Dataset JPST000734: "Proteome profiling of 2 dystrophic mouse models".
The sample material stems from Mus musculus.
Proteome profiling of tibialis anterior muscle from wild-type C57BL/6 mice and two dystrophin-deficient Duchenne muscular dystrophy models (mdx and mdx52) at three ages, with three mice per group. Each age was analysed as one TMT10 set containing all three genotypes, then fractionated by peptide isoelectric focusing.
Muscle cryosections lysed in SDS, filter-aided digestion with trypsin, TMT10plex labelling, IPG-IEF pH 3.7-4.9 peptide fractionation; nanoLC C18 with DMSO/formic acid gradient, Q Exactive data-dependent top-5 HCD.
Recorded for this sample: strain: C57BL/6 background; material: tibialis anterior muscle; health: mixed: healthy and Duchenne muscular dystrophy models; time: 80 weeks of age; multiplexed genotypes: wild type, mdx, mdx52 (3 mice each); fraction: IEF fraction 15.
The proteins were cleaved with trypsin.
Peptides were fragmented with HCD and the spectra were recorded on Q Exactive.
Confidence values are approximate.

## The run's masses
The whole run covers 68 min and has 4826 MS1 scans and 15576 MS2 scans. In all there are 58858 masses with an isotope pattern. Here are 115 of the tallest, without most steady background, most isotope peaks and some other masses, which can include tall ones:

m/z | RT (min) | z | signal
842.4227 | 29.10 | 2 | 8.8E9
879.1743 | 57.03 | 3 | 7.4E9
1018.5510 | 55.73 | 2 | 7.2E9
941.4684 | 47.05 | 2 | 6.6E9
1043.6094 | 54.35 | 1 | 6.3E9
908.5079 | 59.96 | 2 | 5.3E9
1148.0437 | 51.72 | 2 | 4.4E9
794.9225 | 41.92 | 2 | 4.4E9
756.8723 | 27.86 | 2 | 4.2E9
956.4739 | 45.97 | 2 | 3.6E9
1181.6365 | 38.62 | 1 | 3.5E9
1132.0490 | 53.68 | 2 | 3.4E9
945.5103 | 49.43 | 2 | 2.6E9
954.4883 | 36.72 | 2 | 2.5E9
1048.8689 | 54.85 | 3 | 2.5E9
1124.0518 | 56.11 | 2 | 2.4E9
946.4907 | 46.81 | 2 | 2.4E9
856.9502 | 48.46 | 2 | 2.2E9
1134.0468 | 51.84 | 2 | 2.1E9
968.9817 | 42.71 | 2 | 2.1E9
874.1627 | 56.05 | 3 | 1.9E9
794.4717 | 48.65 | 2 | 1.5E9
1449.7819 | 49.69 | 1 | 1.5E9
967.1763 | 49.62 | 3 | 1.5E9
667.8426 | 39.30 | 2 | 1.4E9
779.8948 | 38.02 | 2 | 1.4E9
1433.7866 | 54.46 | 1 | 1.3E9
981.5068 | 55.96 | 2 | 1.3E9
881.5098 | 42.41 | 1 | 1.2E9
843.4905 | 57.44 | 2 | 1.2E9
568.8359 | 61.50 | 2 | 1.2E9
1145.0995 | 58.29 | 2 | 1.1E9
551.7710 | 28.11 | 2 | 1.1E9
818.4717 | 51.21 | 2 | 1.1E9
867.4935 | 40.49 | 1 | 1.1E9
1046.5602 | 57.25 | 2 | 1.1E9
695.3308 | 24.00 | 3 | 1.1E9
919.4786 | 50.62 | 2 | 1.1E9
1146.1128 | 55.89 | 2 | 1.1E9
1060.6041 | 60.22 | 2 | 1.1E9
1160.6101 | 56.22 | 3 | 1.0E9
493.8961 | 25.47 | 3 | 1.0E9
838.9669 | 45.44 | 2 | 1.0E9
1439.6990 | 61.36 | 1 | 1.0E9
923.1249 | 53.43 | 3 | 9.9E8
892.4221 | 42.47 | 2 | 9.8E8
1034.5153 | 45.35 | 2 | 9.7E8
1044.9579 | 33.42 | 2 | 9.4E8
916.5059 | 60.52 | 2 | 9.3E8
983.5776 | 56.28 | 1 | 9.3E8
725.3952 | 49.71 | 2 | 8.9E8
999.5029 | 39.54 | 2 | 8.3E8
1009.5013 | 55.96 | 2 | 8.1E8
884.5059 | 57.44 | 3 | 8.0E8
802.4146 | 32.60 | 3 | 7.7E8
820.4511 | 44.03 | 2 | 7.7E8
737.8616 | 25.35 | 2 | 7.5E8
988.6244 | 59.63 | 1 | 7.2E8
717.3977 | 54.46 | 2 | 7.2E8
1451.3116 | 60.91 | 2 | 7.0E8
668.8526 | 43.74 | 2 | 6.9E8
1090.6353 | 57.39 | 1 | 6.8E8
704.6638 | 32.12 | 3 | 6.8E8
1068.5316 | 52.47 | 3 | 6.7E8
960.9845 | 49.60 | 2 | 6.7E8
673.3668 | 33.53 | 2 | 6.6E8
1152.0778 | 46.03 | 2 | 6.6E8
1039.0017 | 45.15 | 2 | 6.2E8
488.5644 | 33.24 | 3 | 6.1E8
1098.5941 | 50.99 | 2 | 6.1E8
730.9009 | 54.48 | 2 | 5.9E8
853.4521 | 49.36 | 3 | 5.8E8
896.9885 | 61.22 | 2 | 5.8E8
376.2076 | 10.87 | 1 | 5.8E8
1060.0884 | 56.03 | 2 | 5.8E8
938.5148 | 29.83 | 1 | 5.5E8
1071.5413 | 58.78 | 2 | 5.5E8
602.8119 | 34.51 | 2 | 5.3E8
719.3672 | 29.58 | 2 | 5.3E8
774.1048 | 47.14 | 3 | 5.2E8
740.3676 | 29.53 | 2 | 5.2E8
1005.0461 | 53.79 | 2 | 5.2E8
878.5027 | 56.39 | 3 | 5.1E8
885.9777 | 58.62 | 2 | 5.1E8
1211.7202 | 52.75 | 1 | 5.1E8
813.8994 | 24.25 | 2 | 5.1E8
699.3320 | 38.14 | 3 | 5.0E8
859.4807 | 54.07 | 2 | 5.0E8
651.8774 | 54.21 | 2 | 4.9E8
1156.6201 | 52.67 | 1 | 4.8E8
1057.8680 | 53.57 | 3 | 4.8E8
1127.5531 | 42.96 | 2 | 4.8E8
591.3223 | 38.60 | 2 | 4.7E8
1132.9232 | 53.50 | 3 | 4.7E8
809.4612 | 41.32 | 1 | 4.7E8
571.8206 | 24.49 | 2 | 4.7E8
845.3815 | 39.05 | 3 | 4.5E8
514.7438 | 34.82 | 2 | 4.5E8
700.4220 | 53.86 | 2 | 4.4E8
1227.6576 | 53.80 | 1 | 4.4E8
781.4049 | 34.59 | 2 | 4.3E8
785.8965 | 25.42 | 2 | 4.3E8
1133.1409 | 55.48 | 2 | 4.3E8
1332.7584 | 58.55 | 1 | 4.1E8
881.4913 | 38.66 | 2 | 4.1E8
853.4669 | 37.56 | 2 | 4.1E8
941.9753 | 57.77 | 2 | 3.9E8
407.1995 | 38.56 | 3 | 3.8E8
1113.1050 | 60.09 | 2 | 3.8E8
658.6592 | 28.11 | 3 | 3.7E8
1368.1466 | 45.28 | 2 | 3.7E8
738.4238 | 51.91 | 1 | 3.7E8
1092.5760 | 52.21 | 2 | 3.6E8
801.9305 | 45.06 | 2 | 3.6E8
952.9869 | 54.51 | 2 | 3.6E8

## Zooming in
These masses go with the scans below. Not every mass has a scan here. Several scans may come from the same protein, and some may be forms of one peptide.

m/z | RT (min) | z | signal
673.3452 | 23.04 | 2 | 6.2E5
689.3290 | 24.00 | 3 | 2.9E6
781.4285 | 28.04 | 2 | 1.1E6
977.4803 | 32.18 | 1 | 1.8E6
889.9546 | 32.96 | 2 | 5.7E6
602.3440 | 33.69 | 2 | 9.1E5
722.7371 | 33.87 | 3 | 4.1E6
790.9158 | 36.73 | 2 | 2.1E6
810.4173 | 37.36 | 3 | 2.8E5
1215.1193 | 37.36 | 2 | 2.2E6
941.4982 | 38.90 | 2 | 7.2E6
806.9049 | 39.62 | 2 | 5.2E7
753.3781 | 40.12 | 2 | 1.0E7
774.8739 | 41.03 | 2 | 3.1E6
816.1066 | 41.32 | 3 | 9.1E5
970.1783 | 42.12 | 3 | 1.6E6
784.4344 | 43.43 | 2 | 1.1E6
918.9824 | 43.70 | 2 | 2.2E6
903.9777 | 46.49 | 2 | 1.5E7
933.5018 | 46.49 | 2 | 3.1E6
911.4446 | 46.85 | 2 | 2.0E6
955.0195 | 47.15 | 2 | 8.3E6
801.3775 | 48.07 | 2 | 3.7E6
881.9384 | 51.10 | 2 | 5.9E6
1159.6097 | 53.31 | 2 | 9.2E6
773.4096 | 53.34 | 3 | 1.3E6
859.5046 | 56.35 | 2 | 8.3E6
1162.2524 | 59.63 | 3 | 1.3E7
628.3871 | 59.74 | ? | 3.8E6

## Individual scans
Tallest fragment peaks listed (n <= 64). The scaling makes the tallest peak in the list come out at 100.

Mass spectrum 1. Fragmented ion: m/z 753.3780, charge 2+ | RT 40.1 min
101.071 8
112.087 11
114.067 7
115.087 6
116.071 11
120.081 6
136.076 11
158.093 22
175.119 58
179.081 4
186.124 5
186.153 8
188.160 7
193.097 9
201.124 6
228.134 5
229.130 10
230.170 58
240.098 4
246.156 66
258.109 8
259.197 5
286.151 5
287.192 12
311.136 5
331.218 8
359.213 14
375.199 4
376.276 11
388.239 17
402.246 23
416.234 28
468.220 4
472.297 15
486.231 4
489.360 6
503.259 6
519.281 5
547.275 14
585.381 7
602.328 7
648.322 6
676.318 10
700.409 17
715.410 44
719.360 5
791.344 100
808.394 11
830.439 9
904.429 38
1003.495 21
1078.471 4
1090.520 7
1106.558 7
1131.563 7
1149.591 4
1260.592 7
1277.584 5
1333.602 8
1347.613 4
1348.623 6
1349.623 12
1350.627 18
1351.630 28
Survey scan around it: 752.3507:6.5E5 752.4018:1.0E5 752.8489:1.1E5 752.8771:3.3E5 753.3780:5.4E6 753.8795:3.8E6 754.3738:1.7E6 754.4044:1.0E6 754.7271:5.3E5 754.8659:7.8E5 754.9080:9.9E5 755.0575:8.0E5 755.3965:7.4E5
Peptide call: [TMT6plex]-GEMEDIVQEAR
Confidence: near certain
Source protein: Myosin-1 (Myh1, Q5SX40) (or a close relative)
Fragment matches:
101.071: immonium Q
112.087: immonium R-NH3
158.093: y1-NH3
175.119: y1
228.134: internal VQ
229.130: y2-NH3
230.170: intact tag
240.098: internal QE-H2O
246.156: y2
258.109: internal QE
259.197: a1
287.192: b1
375.199: y3
388.239: a2
416.234: b2
486.231: y4-NH3
503.259: y4
519.281: a3
547.275: b3
602.328: y5
648.322: a4
676.318: b4
715.410: y6
791.344: b5
830.439: y7
904.429: b6
1003.495: b7
1090.520: y9
1131.563: b8
1260.592: b9

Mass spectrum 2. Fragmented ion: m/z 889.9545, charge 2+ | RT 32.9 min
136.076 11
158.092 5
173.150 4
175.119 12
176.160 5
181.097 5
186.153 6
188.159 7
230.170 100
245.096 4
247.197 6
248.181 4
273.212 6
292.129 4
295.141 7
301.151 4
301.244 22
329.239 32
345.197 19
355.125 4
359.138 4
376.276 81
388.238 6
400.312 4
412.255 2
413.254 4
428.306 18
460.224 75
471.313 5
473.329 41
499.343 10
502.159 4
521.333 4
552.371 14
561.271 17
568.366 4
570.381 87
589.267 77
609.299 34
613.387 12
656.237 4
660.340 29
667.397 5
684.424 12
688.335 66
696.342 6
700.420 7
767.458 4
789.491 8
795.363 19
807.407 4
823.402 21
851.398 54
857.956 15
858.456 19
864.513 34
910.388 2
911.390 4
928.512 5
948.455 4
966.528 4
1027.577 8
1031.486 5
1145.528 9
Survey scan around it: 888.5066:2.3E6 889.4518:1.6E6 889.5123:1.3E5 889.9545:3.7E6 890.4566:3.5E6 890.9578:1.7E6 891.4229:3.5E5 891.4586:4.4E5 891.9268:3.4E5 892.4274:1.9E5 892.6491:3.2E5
Peptide call: [TMT6plex]-DDQ[Deamidated]VYPM[Oxidation]NPPK[TMT6plex]
Confidence: near certain
Source protein: Myosin-1 (Myh1, Q5SX40)
Fragment matches:
136.076: immonium Y
230.170: intact tag
245.096: internal PM[Oxidation]
345.197: b1
359.138: internal PM[Oxidation]N
376.276: y1
460.224: b2
473.329: y2
552.371: y3-H2O
561.271: a3
570.381: y3
589.267: b3
660.340: y9++
667.397: y4-NH3
684.424: y4
688.335: b4
767.458: y5-CH4SO
823.402: a5
851.398: b5
857.956: precursor-CH4SO++
858.456: precursor-CH4SO++ 13C
864.513: y6-CH4SO
928.512: y6
948.455: b6
1027.577: y7-CH4SO
1031.486: b7-CH4SO
1145.528: b8-CH4SO

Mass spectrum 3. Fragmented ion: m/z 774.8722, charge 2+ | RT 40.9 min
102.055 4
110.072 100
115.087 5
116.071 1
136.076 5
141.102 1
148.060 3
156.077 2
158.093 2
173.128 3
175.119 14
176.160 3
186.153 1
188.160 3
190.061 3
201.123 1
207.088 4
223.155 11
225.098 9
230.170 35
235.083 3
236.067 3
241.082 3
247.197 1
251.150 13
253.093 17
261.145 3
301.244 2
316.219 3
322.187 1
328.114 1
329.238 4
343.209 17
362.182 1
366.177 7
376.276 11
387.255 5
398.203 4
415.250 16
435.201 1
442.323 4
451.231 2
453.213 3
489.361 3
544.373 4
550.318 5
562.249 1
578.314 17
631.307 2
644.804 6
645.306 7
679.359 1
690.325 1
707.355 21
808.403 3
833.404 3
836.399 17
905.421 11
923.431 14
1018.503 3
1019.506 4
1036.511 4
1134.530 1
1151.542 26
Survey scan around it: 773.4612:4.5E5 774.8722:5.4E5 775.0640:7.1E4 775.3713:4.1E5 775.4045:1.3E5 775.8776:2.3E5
Peptide call: [TMT6plex]-NAYEESLDHLE
Confidence: near certain
Source protein: Myosin-1 (Myh1, Q5SX40) (or a close relative)
Fragment matches:
102.055: immonium E
110.072: immonium H
136.076: immonium Y
148.060: y1
173.128: internal SL-CO
201.123: internal SL
223.155: internal HL-CO
225.098: internal DH-CO
230.170: intact tag
251.150: internal HL
253.093: internal DH
261.145: y2
316.219: a1
366.177: internal LDH
387.255: a2
398.203: y3
415.250: b2
550.318: a3
578.314: b3
644.804: b9++
645.306: b9++ 13C
679.359: a4
690.325: b4-NH3
707.355: b4
808.403: a5
836.399: b5
905.421: b6-H2O
923.431: b6
1018.503: b7-H2O
1019.506: b7-H2O 13C
1036.511: b7
1151.542: b8

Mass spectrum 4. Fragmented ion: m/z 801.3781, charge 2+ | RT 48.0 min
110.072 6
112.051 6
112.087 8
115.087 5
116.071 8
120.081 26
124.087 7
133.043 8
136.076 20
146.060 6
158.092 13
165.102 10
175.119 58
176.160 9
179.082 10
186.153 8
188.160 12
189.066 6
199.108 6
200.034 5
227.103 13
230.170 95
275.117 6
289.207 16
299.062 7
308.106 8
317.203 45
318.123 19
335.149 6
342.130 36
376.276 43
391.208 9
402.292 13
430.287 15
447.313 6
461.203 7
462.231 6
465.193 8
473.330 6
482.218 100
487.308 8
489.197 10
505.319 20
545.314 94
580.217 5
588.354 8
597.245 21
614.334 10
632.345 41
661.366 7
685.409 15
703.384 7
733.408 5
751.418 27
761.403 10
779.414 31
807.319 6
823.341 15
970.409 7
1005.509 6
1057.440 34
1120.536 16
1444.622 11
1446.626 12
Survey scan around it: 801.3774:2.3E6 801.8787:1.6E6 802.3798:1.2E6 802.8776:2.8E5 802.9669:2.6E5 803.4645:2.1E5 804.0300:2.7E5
Peptide call: [TMT6plex]-SLDSFPEDFC[Carbamidomethyl]R
Confidence: near certain
Source protein: N-terminal kinase-like protein (Scyl1, Q9EQC5)
Fragment matches:
112.087: immonium R-NH3
120.081: immonium F
133.043: immonium C(cam)
158.092: y1-NH3
175.119: y1
199.108: internal PE-CO
227.103: internal PE
230.170: intact tag
289.207: a1
308.106: internal FC[Carbamidomethyl]
317.203: b1
318.123: y2-NH3
335.149: y2
342.130: internal PED
402.292: a2
430.287: b2
461.203: internal SFPE
465.193: y3-NH3
482.218: y3
489.197: internal FPED
545.314: b3
580.217: y4-NH3
597.245: y4
614.334: b4-H2O
632.345: b4
751.418: a5
761.403: b5-H2O
779.414: b5
823.341: y6
970.409: y7
1005.509: b7
1057.440: y8
1120.536: b8

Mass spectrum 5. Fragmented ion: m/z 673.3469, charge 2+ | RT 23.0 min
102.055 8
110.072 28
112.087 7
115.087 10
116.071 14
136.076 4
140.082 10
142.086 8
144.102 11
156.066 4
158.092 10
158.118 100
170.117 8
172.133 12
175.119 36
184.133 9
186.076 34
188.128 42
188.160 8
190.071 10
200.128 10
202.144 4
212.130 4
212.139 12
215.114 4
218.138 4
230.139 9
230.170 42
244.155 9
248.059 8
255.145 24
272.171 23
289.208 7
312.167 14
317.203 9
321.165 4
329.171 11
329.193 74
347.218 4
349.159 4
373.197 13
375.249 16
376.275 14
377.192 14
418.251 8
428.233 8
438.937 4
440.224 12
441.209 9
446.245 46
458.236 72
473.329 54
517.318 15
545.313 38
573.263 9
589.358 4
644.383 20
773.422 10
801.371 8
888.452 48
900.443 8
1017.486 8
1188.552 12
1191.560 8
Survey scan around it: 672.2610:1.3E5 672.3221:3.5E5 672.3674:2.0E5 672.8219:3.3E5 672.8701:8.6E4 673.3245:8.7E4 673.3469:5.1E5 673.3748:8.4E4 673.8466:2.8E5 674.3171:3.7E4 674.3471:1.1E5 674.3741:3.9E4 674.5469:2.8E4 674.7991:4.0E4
Peptide call: [TMT6plex]-SEVVEDEGPR
Confidence: near certain
Source protein: SH3 domain-binding protein 5-like (Sh3bp5l, Q99LH9)
Fragment matches:
102.055: immonium E
112.087: immonium R-NH3
158.092: y1-NH3
175.119: y1
230.170: intact tag
255.145: y2-NH3
272.171: y2
289.208: a1
312.167: y3-NH3
317.203: b1
329.193: y3
418.251: a2
428.233: b2-H2O
440.224: y4-H2O
441.209: y4-NH3
446.245: b2
458.236: y4
517.318: a3
545.313: b3
573.263: y5
644.383: b4
773.422: b5
801.371: y7
888.452: b6
900.443: y8
1017.486: b7

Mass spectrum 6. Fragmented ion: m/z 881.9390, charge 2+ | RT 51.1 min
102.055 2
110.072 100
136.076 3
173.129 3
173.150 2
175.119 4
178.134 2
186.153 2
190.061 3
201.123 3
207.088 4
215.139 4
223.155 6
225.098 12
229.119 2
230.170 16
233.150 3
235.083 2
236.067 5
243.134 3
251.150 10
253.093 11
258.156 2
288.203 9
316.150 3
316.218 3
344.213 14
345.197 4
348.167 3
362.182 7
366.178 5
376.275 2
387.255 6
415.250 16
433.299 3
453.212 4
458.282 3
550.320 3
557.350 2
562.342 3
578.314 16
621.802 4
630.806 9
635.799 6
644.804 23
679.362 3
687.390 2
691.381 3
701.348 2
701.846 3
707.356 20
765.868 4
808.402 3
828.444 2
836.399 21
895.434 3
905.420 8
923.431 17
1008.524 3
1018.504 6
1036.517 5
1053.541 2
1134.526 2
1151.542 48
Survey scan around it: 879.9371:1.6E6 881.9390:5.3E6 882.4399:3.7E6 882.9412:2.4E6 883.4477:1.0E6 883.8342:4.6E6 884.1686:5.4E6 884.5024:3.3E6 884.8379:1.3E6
Relative to scan 3, this peptide measures about 214.13 Da heavier. Shared peaks include scan 3's b2, b3, b4, b5, b6, b7, b8 and b9++.
Peptide call: [TMT6plex]-NAYEESLDHLETL
Confidence: near certain
Source protein: Myosin-1 (Myh1, Q5SX40) (or a close relative)
Fragment matches:
102.055: immonium E
110.072: immonium H
136.076: immonium Y
173.129: internal SL-CO
201.123: internal SL
215.139: y2-H2O
223.155: internal HL-CO
225.098: internal DH-CO
229.119: internal LD
230.170: intact tag
233.150: y2
243.134: internal LE
251.150: internal HL
253.093: internal DH
316.150: internal SLD
316.218: a1
344.213: b1
366.178: internal LDH
387.255: a2
415.250: b2
453.212: internal SLDH
550.320: a3
578.314: b3
635.799: b9-H2O++
644.804: b9++
679.362: a4
701.348: b10++
701.846: b10++ 13C
707.356: b4
765.868: b11++
808.402: a5
836.399: b5
895.434: a6
905.420: b6-H2O
923.431: b6
1008.524: a7
1018.504: b7-H2O
1036.517: b7
1151.542: b8

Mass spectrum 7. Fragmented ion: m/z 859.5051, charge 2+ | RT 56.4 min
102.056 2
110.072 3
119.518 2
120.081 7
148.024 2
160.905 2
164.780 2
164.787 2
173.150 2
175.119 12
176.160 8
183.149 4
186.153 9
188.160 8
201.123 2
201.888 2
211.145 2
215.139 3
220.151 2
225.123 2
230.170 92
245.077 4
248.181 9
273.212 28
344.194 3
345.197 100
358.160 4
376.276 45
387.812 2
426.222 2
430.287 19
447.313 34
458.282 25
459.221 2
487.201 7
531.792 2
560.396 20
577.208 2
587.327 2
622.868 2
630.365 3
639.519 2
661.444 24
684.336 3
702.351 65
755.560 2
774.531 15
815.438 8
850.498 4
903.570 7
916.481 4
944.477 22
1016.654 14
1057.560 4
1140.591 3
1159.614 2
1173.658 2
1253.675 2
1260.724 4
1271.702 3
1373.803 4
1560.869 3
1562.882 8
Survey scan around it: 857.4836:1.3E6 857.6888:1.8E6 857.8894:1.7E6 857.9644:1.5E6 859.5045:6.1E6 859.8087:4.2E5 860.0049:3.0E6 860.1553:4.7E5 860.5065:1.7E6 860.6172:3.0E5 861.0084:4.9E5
Peptide call: not identified

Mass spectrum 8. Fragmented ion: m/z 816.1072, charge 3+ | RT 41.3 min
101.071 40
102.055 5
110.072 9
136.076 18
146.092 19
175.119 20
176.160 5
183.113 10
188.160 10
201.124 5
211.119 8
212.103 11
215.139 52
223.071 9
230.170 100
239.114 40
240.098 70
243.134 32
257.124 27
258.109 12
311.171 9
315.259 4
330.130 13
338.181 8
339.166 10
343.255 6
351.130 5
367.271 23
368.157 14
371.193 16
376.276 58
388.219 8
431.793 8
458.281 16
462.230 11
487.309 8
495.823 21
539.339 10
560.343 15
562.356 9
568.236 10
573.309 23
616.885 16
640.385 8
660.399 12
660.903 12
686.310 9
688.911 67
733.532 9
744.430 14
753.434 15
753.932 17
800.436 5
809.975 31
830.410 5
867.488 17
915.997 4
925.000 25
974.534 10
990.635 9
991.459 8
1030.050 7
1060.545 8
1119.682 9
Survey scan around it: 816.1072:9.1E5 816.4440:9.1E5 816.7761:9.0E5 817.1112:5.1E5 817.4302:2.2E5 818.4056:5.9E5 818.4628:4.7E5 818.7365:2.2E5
Peptide call: LEQQVDDLEGSLEQEK[TMT6plex]K[TMT6plex]
Confidence: near certain
Source protein: Myosin-1 (Myh1, Q5SX40) (or a close relative)
Fragment matches:
101.071: immonium Q
102.055: immonium E
183.113: internal SL-H2O
201.124: internal SL
215.139: a2
230.170: intact tag
240.098: internal EQ-H2O
243.134: b2
257.124: internal QQ
258.109: internal EQ
330.130: internal VDD
367.271: y2++
371.193: b3
376.276: y1
431.793: y3++
487.309: y4-NH3++
495.823: y4++
560.343: y5++
616.885: y6++
660.399: y7++
660.903: y7++ 13C
688.911: y8++
733.532: y2
744.430: y9-H2O++
753.434: y9++
753.932: y9++ 13C
809.975: y10++
867.488: y11++
915.997: y12-H2O++
925.000: y12++
974.534: y13++
990.635: y4
1030.050: y14-NH3++
1119.682: y5

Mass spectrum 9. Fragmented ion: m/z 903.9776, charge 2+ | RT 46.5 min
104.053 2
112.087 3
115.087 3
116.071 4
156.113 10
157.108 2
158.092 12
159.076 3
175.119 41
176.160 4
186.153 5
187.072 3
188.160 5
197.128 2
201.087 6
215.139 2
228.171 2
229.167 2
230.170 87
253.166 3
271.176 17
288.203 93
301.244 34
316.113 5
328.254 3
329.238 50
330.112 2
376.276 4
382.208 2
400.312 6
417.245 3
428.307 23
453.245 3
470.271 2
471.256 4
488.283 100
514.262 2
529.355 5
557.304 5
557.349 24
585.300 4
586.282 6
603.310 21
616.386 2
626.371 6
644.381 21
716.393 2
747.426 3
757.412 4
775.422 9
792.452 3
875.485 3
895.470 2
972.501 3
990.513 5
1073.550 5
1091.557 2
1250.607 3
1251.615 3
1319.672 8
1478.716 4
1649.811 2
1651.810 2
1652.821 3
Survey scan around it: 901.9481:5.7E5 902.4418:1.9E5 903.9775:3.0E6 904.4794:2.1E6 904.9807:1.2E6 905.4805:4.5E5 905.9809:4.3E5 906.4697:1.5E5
Peptide call: [TMT6plex]-VVESMQSTLDAEIR
Confidence: near certain
Source protein: Myosin-1 (Myh1, Q5SX40) (or a close relative)
Fragment matches:
104.053: immonium M
112.087: immonium R-NH3
157.108: y1-H2O
158.092: y1-NH3
159.076: internal DA-CO
175.119: y1
187.072: internal DA
197.128: internal TL-H2O
201.087: internal AE
215.139: internal TL
230.170: intact tag
271.176: y2-NH3
288.203: y2
301.244: a1
316.113: internal DAE
329.238: b1
400.312: a2
417.245: y3
428.307: b2
470.271: y4-H2O
471.256: y4-NH3
488.283: y4
529.355: a3
557.349: b3
585.300: y5-H2O
586.282: y5-NH3
603.310: y5
616.386: a4
626.371: b4-H2O
644.381: b4
716.393: y6
747.426: a5
757.412: b5-H2O
775.422: b5
895.470: precursor-NH3++
972.501: b7-H2O
990.513: b7
1073.550: b8-H2O
1091.557: b8
1250.607: y11
1251.615: y11 13C
1319.672: b10
1478.716: y13

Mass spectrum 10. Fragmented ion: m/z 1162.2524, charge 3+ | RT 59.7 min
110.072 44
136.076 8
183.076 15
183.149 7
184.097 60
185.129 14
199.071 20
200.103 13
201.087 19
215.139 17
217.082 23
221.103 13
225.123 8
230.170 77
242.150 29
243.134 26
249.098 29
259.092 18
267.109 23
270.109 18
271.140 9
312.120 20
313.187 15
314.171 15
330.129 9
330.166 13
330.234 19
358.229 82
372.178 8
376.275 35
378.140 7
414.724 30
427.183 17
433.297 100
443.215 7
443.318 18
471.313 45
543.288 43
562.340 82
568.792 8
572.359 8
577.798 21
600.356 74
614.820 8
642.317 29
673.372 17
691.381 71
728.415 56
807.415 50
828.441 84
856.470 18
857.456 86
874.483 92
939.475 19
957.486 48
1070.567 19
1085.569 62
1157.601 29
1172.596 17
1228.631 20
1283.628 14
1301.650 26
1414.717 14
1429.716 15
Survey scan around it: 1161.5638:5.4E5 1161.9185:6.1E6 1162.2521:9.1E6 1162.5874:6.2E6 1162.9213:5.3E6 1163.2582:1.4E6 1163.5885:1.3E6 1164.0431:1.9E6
Peptide call: [TMT6plex]-QIEQEK[Succinyl]SELQAALEEAEASLEHEEGK[TMT6plex] isolated at M+1
Confidence: very likely
Source protein: Myosin-1 (Myh1, Q5SX40)
Fragment matches:
110.072: immonium H
183.076: internal EA-H2O
185.129: internal AL
199.071: internal SE-H2O
200.103: internal QA
201.087: internal EA
215.139: internal IE-CO
217.082: internal SE
225.123: internal IE-H2O
230.170: intact tag
242.150: internal LQ
243.134: internal IE
249.098: internal EH-H2O
259.092: internal EE
267.109: internal EH
271.140: internal QAA
312.120: internal EEA-H2O
313.187: internal LQA
314.171: internal ALE
330.129: internal EEA
330.166: internal SEL
330.234: a1
358.229: b1
372.178: internal LEE
376.275: y1
414.724: y5++
433.297: y2
443.215: internal ALEE
443.318: a2
471.313: b2
543.288: b6++
562.340: y3
572.359: a3
577.798: b7-H2O++
600.356: b3
614.820: y9++
642.317: b8-H2O++
673.372: y4-H2O
691.381: y4
728.415: b4
807.415: b11++
828.441: y5
857.456: b5
939.475: y6-H2O
957.486: y6
1070.567: y7
1085.569: b6
1157.601: y8
1172.596: b7
1228.631: y9
1283.628: b8-H2O
1301.650: b8
1414.717: b9

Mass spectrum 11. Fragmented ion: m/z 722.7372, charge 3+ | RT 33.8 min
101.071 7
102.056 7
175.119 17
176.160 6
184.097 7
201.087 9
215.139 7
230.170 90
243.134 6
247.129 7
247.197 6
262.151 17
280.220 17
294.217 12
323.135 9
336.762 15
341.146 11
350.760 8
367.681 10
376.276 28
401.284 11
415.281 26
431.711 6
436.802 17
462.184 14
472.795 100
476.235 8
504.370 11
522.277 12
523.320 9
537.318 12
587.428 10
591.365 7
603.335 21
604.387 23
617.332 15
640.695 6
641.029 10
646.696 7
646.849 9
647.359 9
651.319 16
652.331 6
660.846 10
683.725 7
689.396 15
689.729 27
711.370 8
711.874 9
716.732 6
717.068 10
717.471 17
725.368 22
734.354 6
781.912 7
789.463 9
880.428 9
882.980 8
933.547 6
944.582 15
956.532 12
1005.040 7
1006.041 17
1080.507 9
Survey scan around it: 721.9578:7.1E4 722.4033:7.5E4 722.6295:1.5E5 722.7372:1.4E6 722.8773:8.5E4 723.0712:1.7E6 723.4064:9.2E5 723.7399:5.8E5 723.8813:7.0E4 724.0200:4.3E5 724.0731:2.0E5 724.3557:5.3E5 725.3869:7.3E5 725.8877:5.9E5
Peptide call: [TMT6plex]-K[TMT6plex]LEDEC[Carbamidomethyl]SELK[Succinyl]K[TMT6plex]
Confidence: very likely
Source protein: Myosin-1 (Myh1, Q5SX40) (or a close relative)
Fragment matches:
102.056: immonium E
230.170: intact tag
294.217: b1++
350.760: b2++
376.276: y1
415.281: b3++
472.795: b4++
537.318: b5++
587.428: b1
604.387: y2
617.332: b6++
652.331: b7-NH3++
660.846: b7++
716.732: precursor-H2O+++
717.068: precursor-NH3+++
717.471: y3
725.368: b8++
781.912: b9++
933.547: y5
944.582: b4

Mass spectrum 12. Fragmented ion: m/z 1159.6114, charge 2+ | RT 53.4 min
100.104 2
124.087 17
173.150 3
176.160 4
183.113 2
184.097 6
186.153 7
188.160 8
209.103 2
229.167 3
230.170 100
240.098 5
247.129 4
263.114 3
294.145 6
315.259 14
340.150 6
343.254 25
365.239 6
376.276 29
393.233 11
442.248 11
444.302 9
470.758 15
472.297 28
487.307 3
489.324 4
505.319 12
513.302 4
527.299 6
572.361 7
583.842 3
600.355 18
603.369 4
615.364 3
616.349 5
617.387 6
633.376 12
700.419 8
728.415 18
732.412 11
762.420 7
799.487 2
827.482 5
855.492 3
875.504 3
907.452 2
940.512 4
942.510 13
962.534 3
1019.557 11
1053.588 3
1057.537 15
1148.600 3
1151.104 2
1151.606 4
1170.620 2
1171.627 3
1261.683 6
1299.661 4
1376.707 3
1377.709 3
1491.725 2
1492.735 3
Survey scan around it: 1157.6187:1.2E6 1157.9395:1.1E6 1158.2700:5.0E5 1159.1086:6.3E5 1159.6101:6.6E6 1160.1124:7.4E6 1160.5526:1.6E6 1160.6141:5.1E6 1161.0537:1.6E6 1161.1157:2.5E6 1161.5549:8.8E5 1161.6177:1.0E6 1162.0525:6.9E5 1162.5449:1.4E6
Peptide call: [TMT6plex]-LEQQVDDLEGSLEQEK[TMT6plex]
Confidence: near certain
Source protein: Myosin-1 (Myh1, Q5SX40) (or a close relative)
Fragment matches:
230.170: intact tag
315.259: a1
343.254: b1
376.276: y1
444.302: a2
472.297: b2
487.307: y2-H2O
505.319: y2
572.361: a3
600.355: b3
615.364: y3-H2O
616.349: y3-NH3
633.376: y3
700.419: a4
728.415: b4
762.420: y4
799.487: a5
827.482: b5
875.504: y5
942.510: b6
962.534: y6
1019.557: y7
1057.537: b7
1148.600: y8
1151.104: precursor-NH3++
1151.606: precursor-NH3++ 13C
1170.620: b8
1171.627: b8 13C
1261.683: y9
1299.661: b9
1376.707: y10
1377.709: y10 13C
1491.725: y11
1492.735: y11 13C

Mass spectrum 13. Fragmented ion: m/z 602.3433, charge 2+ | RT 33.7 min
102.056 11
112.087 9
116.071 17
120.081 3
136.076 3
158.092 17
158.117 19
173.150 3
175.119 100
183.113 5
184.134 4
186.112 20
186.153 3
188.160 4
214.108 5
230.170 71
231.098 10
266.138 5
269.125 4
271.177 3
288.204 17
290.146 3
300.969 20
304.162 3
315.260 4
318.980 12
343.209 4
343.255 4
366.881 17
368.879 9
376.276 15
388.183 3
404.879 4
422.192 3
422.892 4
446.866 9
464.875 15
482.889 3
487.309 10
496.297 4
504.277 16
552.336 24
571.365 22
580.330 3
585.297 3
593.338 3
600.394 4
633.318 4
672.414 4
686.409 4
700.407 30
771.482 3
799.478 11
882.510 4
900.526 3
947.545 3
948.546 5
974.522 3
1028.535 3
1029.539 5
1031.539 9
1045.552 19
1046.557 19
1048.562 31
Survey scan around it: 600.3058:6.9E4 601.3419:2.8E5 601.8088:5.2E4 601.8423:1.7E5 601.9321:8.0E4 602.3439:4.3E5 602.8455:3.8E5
Peptide call: [TMT6plex]-IK[Succinyl]EVTER
Confidence: very likely
Source protein: Myosin-1 (Myh1, Q5SX40) (or a close relative)
Fragment matches:
102.056: immonium E
112.087: immonium R-NH3
158.092: y1-NH3
175.119: y1
230.170: intact tag
304.162: y2
315.260: a1
343.255: b1
388.183: y3-NH3
504.277: y4
571.365: b2
593.338: precursor-H2O++
633.318: y5
672.414: a3
700.407: b3
771.482: a4
799.478: b4
882.510: b5-H2O
900.526: b5

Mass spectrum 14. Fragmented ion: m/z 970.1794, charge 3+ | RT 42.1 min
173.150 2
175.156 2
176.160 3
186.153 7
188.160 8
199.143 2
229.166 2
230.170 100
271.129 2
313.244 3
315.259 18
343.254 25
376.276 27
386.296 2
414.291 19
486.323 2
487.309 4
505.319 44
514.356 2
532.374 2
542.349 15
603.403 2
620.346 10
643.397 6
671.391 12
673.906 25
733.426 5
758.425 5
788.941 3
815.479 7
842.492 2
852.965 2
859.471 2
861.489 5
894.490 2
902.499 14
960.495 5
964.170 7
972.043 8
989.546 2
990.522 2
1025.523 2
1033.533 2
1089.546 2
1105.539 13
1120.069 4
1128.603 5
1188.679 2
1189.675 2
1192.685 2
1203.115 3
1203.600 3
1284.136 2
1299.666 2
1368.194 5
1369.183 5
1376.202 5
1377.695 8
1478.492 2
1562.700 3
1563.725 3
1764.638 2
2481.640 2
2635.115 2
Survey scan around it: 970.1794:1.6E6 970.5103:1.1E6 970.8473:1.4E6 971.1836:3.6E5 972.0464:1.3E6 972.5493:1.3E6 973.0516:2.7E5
Peptide call: [TMT6plex]-LAQESTMDVENDK[TMT6plex]QQLDEK[TMT6plex]
Confidence: near certain
Source protein: Myosin-1 (Myh1, Q5SX40)
Fragment matches:
230.170: intact tag
315.259: a1
343.254: b1
376.276: y1
386.296: a2
414.291: b2
486.323: internal K[TMT6plex]Q
487.309: y2-H2O
505.319: y2
514.356: a3
542.349: b3
620.346: y3
643.397: a4
671.391: b4
673.906: y7++
733.426: y4
758.425: b5
852.965: y10++
859.471: b6
861.489: y5
902.499: y11++
960.495: b13++
964.170: precursor-H2O+++
989.546: y6
990.522: b7
1025.523: y13++
1105.539: b8

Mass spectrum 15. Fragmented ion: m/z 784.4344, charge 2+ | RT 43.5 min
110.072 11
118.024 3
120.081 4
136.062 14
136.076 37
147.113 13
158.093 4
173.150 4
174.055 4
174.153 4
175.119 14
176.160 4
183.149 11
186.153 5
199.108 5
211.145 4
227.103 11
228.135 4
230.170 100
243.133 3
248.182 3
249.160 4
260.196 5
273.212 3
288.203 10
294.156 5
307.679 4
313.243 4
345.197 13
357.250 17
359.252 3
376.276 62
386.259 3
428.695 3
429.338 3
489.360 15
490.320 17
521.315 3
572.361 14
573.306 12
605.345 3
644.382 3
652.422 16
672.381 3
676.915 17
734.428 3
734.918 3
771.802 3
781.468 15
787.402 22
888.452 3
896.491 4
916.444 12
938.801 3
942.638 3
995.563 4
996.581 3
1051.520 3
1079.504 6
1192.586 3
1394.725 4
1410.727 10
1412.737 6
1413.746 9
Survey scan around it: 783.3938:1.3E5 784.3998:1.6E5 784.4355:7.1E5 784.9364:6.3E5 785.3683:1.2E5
Peptide call: [TMT6plex]-DK[Succinyl]VDEYIK[TMT6plex]
Confidence: very likely
Source protein: NEDD8-conjugating enzyme UBE2F (Ube2f, Q9CY34)
Fragment matches:
136.076: immonium Y
230.170: intact tag
345.197: b1
359.252: y1-NH3
376.276: y1
489.360: y2
573.306: b2
644.382: a3
652.422: y3
672.381: b3
781.468: y4
787.402: b4
888.452: a5
896.491: y5
916.444: b5
995.563: y6
1079.504: b6
1192.586: b7

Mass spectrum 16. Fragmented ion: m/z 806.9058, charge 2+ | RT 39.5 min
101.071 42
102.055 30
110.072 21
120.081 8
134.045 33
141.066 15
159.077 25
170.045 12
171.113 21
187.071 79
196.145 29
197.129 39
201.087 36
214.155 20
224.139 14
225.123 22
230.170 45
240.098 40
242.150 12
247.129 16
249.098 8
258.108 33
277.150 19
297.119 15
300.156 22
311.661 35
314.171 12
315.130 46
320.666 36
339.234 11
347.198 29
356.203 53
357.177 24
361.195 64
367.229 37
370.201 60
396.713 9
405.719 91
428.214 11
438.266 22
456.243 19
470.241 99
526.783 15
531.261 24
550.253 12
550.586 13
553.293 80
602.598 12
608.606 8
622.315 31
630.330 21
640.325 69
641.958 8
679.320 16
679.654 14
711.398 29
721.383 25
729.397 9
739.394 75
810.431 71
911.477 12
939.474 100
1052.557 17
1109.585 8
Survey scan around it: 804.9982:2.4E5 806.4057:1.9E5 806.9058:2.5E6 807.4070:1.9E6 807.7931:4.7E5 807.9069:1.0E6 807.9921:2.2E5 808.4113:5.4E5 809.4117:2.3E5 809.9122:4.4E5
Peptide call: [TMT6plex]-HADSVAELGEQID
Confidence: near certain
Source protein: Myosin-1 (Myh1, Q5SX40) (or a close relative)
Fragment matches:
101.071: immonium Q
102.055: immonium E
110.072: immonium H
134.045: y1
159.077: internal AD-CO
171.113: internal VA
187.071: internal AD
201.087: internal AE
214.155: internal QI-CO
230.170: intact tag
240.098: internal EQ-H2O
242.150: internal QI
247.129: y2
258.108: internal EQ
297.119: internal GEQ-H2O
300.156: internal VAE
314.171: internal AEL
315.130: internal GEQ
339.234: a1
357.177: y3-H2O
367.229: b1
396.713: b6-H2O++
405.719: b6++
428.214: internal LGEQ
438.266: b2
470.241: b7++
526.783: b8++
553.293: b3
622.315: b4-H2O
640.325: b4
711.398: a5
721.383: b5-H2O
739.394: b5
810.431: b6
911.477: a7
939.474: b7
1052.557: b8
1109.585: b9

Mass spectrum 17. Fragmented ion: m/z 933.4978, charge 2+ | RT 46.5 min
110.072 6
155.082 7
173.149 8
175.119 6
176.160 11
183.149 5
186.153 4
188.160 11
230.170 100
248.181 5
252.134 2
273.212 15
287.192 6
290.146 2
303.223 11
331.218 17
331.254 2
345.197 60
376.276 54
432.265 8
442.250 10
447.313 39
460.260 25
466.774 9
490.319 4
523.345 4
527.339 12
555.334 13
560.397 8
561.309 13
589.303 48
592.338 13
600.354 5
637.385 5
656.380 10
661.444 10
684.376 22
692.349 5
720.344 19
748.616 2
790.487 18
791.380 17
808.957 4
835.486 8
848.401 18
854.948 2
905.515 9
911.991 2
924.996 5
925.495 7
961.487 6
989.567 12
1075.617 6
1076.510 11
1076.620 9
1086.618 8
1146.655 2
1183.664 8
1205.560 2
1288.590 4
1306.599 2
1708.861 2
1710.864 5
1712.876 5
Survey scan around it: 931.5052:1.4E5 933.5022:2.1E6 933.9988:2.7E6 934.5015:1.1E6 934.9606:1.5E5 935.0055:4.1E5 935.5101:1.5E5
Peptide call: [TMT6plex]-TEEMAGLDETIAK[TMT6plex]
Confidence: near certain
Source protein: Myosin-1 (Myh1, Q5SX40) (or a close relative)
Fragment matches:
230.170: intact tag
303.223: a1
331.218: b1
376.276: y1
432.265: a2
442.250: b2-H2O
447.313: y2
460.260: b2
560.397: y3
561.309: a3
589.303: b3
661.444: y4
692.349: a4
720.344: b4
790.487: y5
791.380: b5
848.401: b6
905.515: y6
961.487: b7
1075.617: y8
1076.510: b8
1146.655: y9
1205.560: b9
1288.590: b10-H2O
1306.599: b10

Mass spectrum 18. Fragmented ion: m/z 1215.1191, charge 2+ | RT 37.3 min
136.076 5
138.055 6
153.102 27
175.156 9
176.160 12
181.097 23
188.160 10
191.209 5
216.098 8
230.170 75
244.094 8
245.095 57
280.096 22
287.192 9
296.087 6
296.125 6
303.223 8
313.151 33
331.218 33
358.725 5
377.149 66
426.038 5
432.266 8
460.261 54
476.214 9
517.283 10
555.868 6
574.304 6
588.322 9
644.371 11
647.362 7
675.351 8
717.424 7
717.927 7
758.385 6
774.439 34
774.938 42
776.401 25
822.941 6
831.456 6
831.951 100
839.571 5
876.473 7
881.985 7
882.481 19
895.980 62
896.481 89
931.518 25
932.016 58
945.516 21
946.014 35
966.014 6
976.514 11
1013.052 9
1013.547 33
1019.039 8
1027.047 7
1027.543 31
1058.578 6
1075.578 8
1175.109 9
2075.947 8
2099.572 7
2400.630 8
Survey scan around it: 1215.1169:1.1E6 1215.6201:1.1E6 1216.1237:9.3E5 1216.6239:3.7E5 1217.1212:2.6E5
Peptide call: [TMT6plex]-TEGGTTVTVK[TMT6plex]DDQVYPM[Oxidation]N
Confidence: near certain
Source protein: Myosin-1 (Myh1, Q5SX40)
Fragment matches:
136.076: immonium Y
216.098: y2-CH4SO
230.170: intact tag
244.094: internal EGG
280.096: y2
303.223: a1
313.151: y3-CH4SO
331.218: b1
377.149: y3
432.266: a2
460.261: b2
476.214: y4-CH4SO
517.283: b3
574.304: b4
588.322: internal K[TMT6plex]DD
675.351: b5
758.385: b6-H2O
774.439: b11++
774.938: b11++ 13C
776.401: b6
822.941: b12-H2O++
831.951: b12++
895.980: b13++
896.481: b13++ 13C
945.516: b14++
946.014: b14++ 13C
976.514: b8
1027.047: b15++
1075.578: b9

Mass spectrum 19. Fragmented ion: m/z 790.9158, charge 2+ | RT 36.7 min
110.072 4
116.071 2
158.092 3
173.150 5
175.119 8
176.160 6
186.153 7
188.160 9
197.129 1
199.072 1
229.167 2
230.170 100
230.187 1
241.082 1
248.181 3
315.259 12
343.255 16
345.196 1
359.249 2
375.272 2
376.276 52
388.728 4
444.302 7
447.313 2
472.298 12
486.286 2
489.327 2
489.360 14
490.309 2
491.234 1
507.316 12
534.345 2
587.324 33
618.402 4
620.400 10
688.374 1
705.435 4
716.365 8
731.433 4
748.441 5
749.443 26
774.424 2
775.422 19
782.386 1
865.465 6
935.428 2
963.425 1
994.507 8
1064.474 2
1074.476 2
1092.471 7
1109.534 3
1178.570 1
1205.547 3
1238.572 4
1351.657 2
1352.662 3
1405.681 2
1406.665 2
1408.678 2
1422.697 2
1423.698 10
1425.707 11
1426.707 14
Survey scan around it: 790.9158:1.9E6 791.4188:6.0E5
Peptide call: [TMT6plex]-LEDEC[Carbamidomethyl]SELK[TMT6plex]
Confidence: near certain
Source protein: Myosin-1 (Myh1, Q5SX40) (or a close relative)
Fragment matches:
230.170: intact tag
315.259: a1
343.255: b1
359.249: y1-NH3
376.276: y1
444.302: a2
472.298: b2
489.360: y2
587.324: b3
618.402: y3
688.374: a4
705.435: y4
716.365: b4
865.465: y5
935.428: a6
963.425: b6
994.507: y6
1064.474: a7
1092.471: b7
1109.534: y7
1205.547: b8
1238.572: y8

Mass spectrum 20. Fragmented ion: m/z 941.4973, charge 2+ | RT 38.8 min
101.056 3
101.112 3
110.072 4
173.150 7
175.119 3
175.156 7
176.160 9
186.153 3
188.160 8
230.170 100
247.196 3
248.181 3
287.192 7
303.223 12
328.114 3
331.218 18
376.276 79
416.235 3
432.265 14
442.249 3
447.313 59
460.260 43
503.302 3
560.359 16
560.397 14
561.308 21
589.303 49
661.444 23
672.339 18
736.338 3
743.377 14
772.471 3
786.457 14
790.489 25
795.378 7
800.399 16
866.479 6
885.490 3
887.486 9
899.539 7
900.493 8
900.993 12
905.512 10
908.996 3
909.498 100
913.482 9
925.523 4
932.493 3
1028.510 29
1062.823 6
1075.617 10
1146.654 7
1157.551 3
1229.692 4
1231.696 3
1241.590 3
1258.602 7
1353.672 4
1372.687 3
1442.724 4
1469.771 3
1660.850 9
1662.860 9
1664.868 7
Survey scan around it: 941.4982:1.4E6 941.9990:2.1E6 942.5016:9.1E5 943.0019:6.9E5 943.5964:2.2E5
Against scan 17, the neutral mass is about 16.00 Da heavier. Recurring here: scan 17's y1, y2, y3, y4, y5, y6, y8 and y9. Moved by the same mass: scan 17's b4 to 736.338.
Peptide call: [TMT6plex]-TEEM[Oxidation]AGLDETIAK[TMT6plex]
Confidence: near certain
Source protein: Myosin-1 (Myh1, Q5SX40) (or a close relative)
Fragment matches:
230.170: intact tag
303.223: a1
331.218: b1
376.276: y1
432.265: a2
442.249: b2-H2O
447.313: y2
460.260: b2
560.397: y3
561.308: a3
589.303: b3
661.444: y4
672.339: b4-CH4SO
736.338: b4
743.377: b5-CH4SO
772.471: y5-H2O
790.489: y5
800.399: b6-CH4SO
905.512: y6
909.498: precursor-CH4SO++
913.482: b7-CH4SO
932.493: precursor-H2O++
1028.510: b8-CH4SO
1075.617: y8
1146.654: y9
1157.551: b9-CH4SO
1229.692: y10-CH4SO
1258.602: b10-CH4SO
1442.724: b12-CH4SO

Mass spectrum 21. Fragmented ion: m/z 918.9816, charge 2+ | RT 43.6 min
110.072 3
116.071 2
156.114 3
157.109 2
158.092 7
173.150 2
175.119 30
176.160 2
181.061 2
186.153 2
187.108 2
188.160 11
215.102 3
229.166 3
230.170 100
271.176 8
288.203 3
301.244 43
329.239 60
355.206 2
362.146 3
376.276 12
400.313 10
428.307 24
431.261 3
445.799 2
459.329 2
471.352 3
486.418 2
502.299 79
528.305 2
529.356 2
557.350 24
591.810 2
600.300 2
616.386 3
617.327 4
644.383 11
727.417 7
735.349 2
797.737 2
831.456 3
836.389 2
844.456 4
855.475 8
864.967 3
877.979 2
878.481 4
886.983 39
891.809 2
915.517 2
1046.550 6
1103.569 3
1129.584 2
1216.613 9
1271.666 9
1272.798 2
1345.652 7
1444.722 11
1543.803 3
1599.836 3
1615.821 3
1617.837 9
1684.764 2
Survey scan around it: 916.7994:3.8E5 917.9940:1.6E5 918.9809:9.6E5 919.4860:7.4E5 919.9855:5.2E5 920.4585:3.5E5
Against scan 9, the neutral mass is about 30.01 Da heavier. Recurring here: scan 9's b1, b2, b3, b4, y1 and y2.
Peptide call: [TMT6plex]-VVESM[Oxidation]QSTLDAE[Methyl]IR
Confidence: very likely
Source protein: Myosin-1 (Myh1, Q5SX40) (or a close relative)
Fragment matches:
157.109: y1-H2O
158.092: y1-NH3
175.119: y1
187.108: internal AE[Methyl]-CO
215.102: internal AE[Methyl]
230.170: intact tag
271.176: y2-NH3
288.203: y2
301.244: a1
329.239: b1
400.313: a2
428.307: b2
431.261: y3
502.299: y4
529.356: a3
557.350: b3
600.300: y5-NH3
616.386: a4
617.327: y5
644.383: b4
727.417: b5-CH4SO
831.456: y7
855.475: b6-CH4SO
886.983: precursor-CH4SO++
1046.550: y9
1129.584: y10-CH4SO
1216.613: y11-CH4SO
1271.666: b10-CH4SO
1345.652: y12-CH4SO
1444.722: y13-CH4SO

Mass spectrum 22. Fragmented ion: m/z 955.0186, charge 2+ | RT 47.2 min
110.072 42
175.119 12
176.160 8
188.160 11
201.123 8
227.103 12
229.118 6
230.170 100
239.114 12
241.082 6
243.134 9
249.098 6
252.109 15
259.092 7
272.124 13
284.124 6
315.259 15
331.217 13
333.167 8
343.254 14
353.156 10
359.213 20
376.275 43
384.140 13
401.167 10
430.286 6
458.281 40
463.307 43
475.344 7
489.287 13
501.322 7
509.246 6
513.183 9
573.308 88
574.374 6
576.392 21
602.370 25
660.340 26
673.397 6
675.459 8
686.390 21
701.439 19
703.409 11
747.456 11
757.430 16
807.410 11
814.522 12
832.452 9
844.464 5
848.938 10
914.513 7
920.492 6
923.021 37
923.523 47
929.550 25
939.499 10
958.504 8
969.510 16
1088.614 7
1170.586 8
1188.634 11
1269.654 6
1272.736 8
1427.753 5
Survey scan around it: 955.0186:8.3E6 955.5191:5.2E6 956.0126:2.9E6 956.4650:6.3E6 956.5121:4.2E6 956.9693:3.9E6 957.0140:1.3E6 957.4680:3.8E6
Peptide call: [TMT6plex]-IDDLASNM[Oxidation]EVISK[TMT6plex]
Confidence: near certain
Source protein: Myosin-1 (Myh1, Q5SX40)
Fragment matches:
230.170: intact tag
315.259: a1
343.254: b1
376.275: y1
430.286: a2
458.281: b2
463.307: y2
573.308: b3
576.392: y3
675.459: y4
686.390: b4
757.430: b5
844.464: b6
923.021: precursor-CH4SO++
923.523: precursor-CH4SO++ 13C
958.504: b7
1088.614: y8-CH4SO
1170.586: b9-CH4SO
1269.654: b10-CH4SO
1272.736: y10-CH4SO

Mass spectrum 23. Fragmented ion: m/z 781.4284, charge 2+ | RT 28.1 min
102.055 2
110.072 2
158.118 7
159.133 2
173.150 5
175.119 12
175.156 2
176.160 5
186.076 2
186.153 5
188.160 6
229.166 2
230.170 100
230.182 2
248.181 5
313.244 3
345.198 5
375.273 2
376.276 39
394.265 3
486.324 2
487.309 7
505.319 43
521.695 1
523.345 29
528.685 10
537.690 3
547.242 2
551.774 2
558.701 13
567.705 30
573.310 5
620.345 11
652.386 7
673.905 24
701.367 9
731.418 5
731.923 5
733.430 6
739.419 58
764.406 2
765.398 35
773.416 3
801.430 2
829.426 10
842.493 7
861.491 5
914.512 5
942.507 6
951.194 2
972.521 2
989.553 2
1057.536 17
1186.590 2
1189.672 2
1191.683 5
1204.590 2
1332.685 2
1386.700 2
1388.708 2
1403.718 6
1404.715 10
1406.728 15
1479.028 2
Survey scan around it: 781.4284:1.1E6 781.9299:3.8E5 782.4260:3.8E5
Against scan 14, this peptide measures about 1346.67 Da lighter. Shared peaks include scan 14's y1, y2, y3, y4, y5 and y6.
Peptide call: [TMT6plex]-DK[Succinyl]QQLDEK[TMT6plex]
Confidence: very likely
Source protein: Myosin-1 (Myh1, Q5SX40) (or a close relative)
Fragment matches:
102.055: immonium E
230.170: intact tag
345.198: b1
376.276: y1
487.309: y2-H2O
505.319: y2
573.310: b2
620.345: y3
701.367: b3
733.430: y4
801.430: a4
829.426: b4
861.491: y5
914.512: a5
942.507: b5
972.521: y6-NH3
989.553: y6
1057.536: b6
1186.590: b7

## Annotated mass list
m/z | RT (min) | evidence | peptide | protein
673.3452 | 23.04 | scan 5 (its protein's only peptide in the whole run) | [TMT6plex]-SEVVEDEGPR | Sh3bp5l (rests on one peptide)
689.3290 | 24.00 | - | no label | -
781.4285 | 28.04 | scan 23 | [TMT6plex]-DK[Succinyl]QQLDEK[TMT6plex] | Myh1 (or a close relative)
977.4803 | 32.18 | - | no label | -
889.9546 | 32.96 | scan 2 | [TMT6plex]-DDQ[Deamidated]VYPM[Oxidation]NPPK[TMT6plex] | Myh1
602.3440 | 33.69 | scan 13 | [TMT6plex]-IK[Succinyl]EVTER | Myh1 (or a close relative)
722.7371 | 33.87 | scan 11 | [TMT6plex]-K[TMT6plex]LEDEC[Carbamidomethyl]SELK[Succinyl]K[TMT6plex] | Myh1 (or a close relative)
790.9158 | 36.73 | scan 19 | [TMT6plex]-LEDEC[Carbamidomethyl]SELK[TMT6plex] | Myh1 (or a close relative)
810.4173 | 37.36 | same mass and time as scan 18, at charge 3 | [TMT6plex]-TEGGTTVTVK[TMT6plex]DDQVYPM[Oxidation]N | Myh1
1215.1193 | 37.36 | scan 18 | [TMT6plex]-TEGGTTVTVK[TMT6plex]DDQVYPM[Oxidation]N | Myh1
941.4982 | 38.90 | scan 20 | [TMT6plex]-TEEM[Oxidation]AGLDETIAK[TMT6plex] | Myh1 (or a close relative)
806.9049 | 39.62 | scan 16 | [TMT6plex]-HADSVAELGEQID | Myh1 (or a close relative)
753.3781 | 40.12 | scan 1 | [TMT6plex]-GEMEDIVQEAR | Myh1 (or a close relative)
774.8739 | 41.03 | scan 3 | [TMT6plex]-NAYEESLDHLE | Myh1 (or a close relative)
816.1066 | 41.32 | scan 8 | LEQQVDDLEGSLEQEK[TMT6plex]K[TMT6plex] | Myh1 (or a close relative)
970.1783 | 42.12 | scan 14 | [TMT6plex]-LAQESTMDVENDK[TMT6plex]QQLDEK[TMT6plex] | Myh1
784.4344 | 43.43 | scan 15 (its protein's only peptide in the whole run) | [TMT6plex]-DK[Succinyl]VDEYIK[TMT6plex] | Ube2f (rests on one peptide)
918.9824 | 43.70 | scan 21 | [TMT6plex]-VVESM[Oxidation]QSTLDAE[Methyl]IR | Myh1 (or a close relative)
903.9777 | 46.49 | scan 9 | [TMT6plex]-VVESMQSTLDAEIR | Myh1 (or a close relative)
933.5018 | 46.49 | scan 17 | [TMT6plex]-TEEMAGLDETIAK[TMT6plex] | Myh1 (or a close relative)
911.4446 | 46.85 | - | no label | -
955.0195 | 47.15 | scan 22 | [TMT6plex]-IDDLASNM[Oxidation]EVISK[TMT6plex] | Myh1
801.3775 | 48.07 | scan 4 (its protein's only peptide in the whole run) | [TMT6plex]-SLDSFPEDFC[Carbamidomethyl]R | Scyl1 (rests on one peptide)
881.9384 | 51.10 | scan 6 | [TMT6plex]-NAYEESLDHLETL | Myh1 (or a close relative)
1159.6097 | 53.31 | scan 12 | [TMT6plex]-LEQQVDDLEGSLEQEK[TMT6plex] | Myh1 (or a close relative)
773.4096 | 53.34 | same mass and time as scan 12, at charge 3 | [TMT6plex]-LEQQVDDLEGSLEQEK[TMT6plex] | Myh1 (or a close relative)
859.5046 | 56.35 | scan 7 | no label | -
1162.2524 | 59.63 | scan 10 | [TMT6plex]-QIEQEK[Succinyl]SELQAALEEAEASLEHEEGK[TMT6plex] isolated at M+1 | Myh1
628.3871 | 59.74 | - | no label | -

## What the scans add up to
- Scans 1, 2, 3, 6, 8, 9, 10, 11, 12, 13, 14, 16, 17, 18, 19, 20, 21, 22 and 23: 17 peptides of Myosin-1 (Myh1, Q5SX40). These scans cover residues 64-84, 926-932, 949-959, 986-998, 1034-1050, 1068-1086, 1203-1215, 1235-1247, 1493-1505, 1539-1564, 1600-1613 and 1746-1756 of its 1942 residues. 12 of the peptides could also come from a close relative.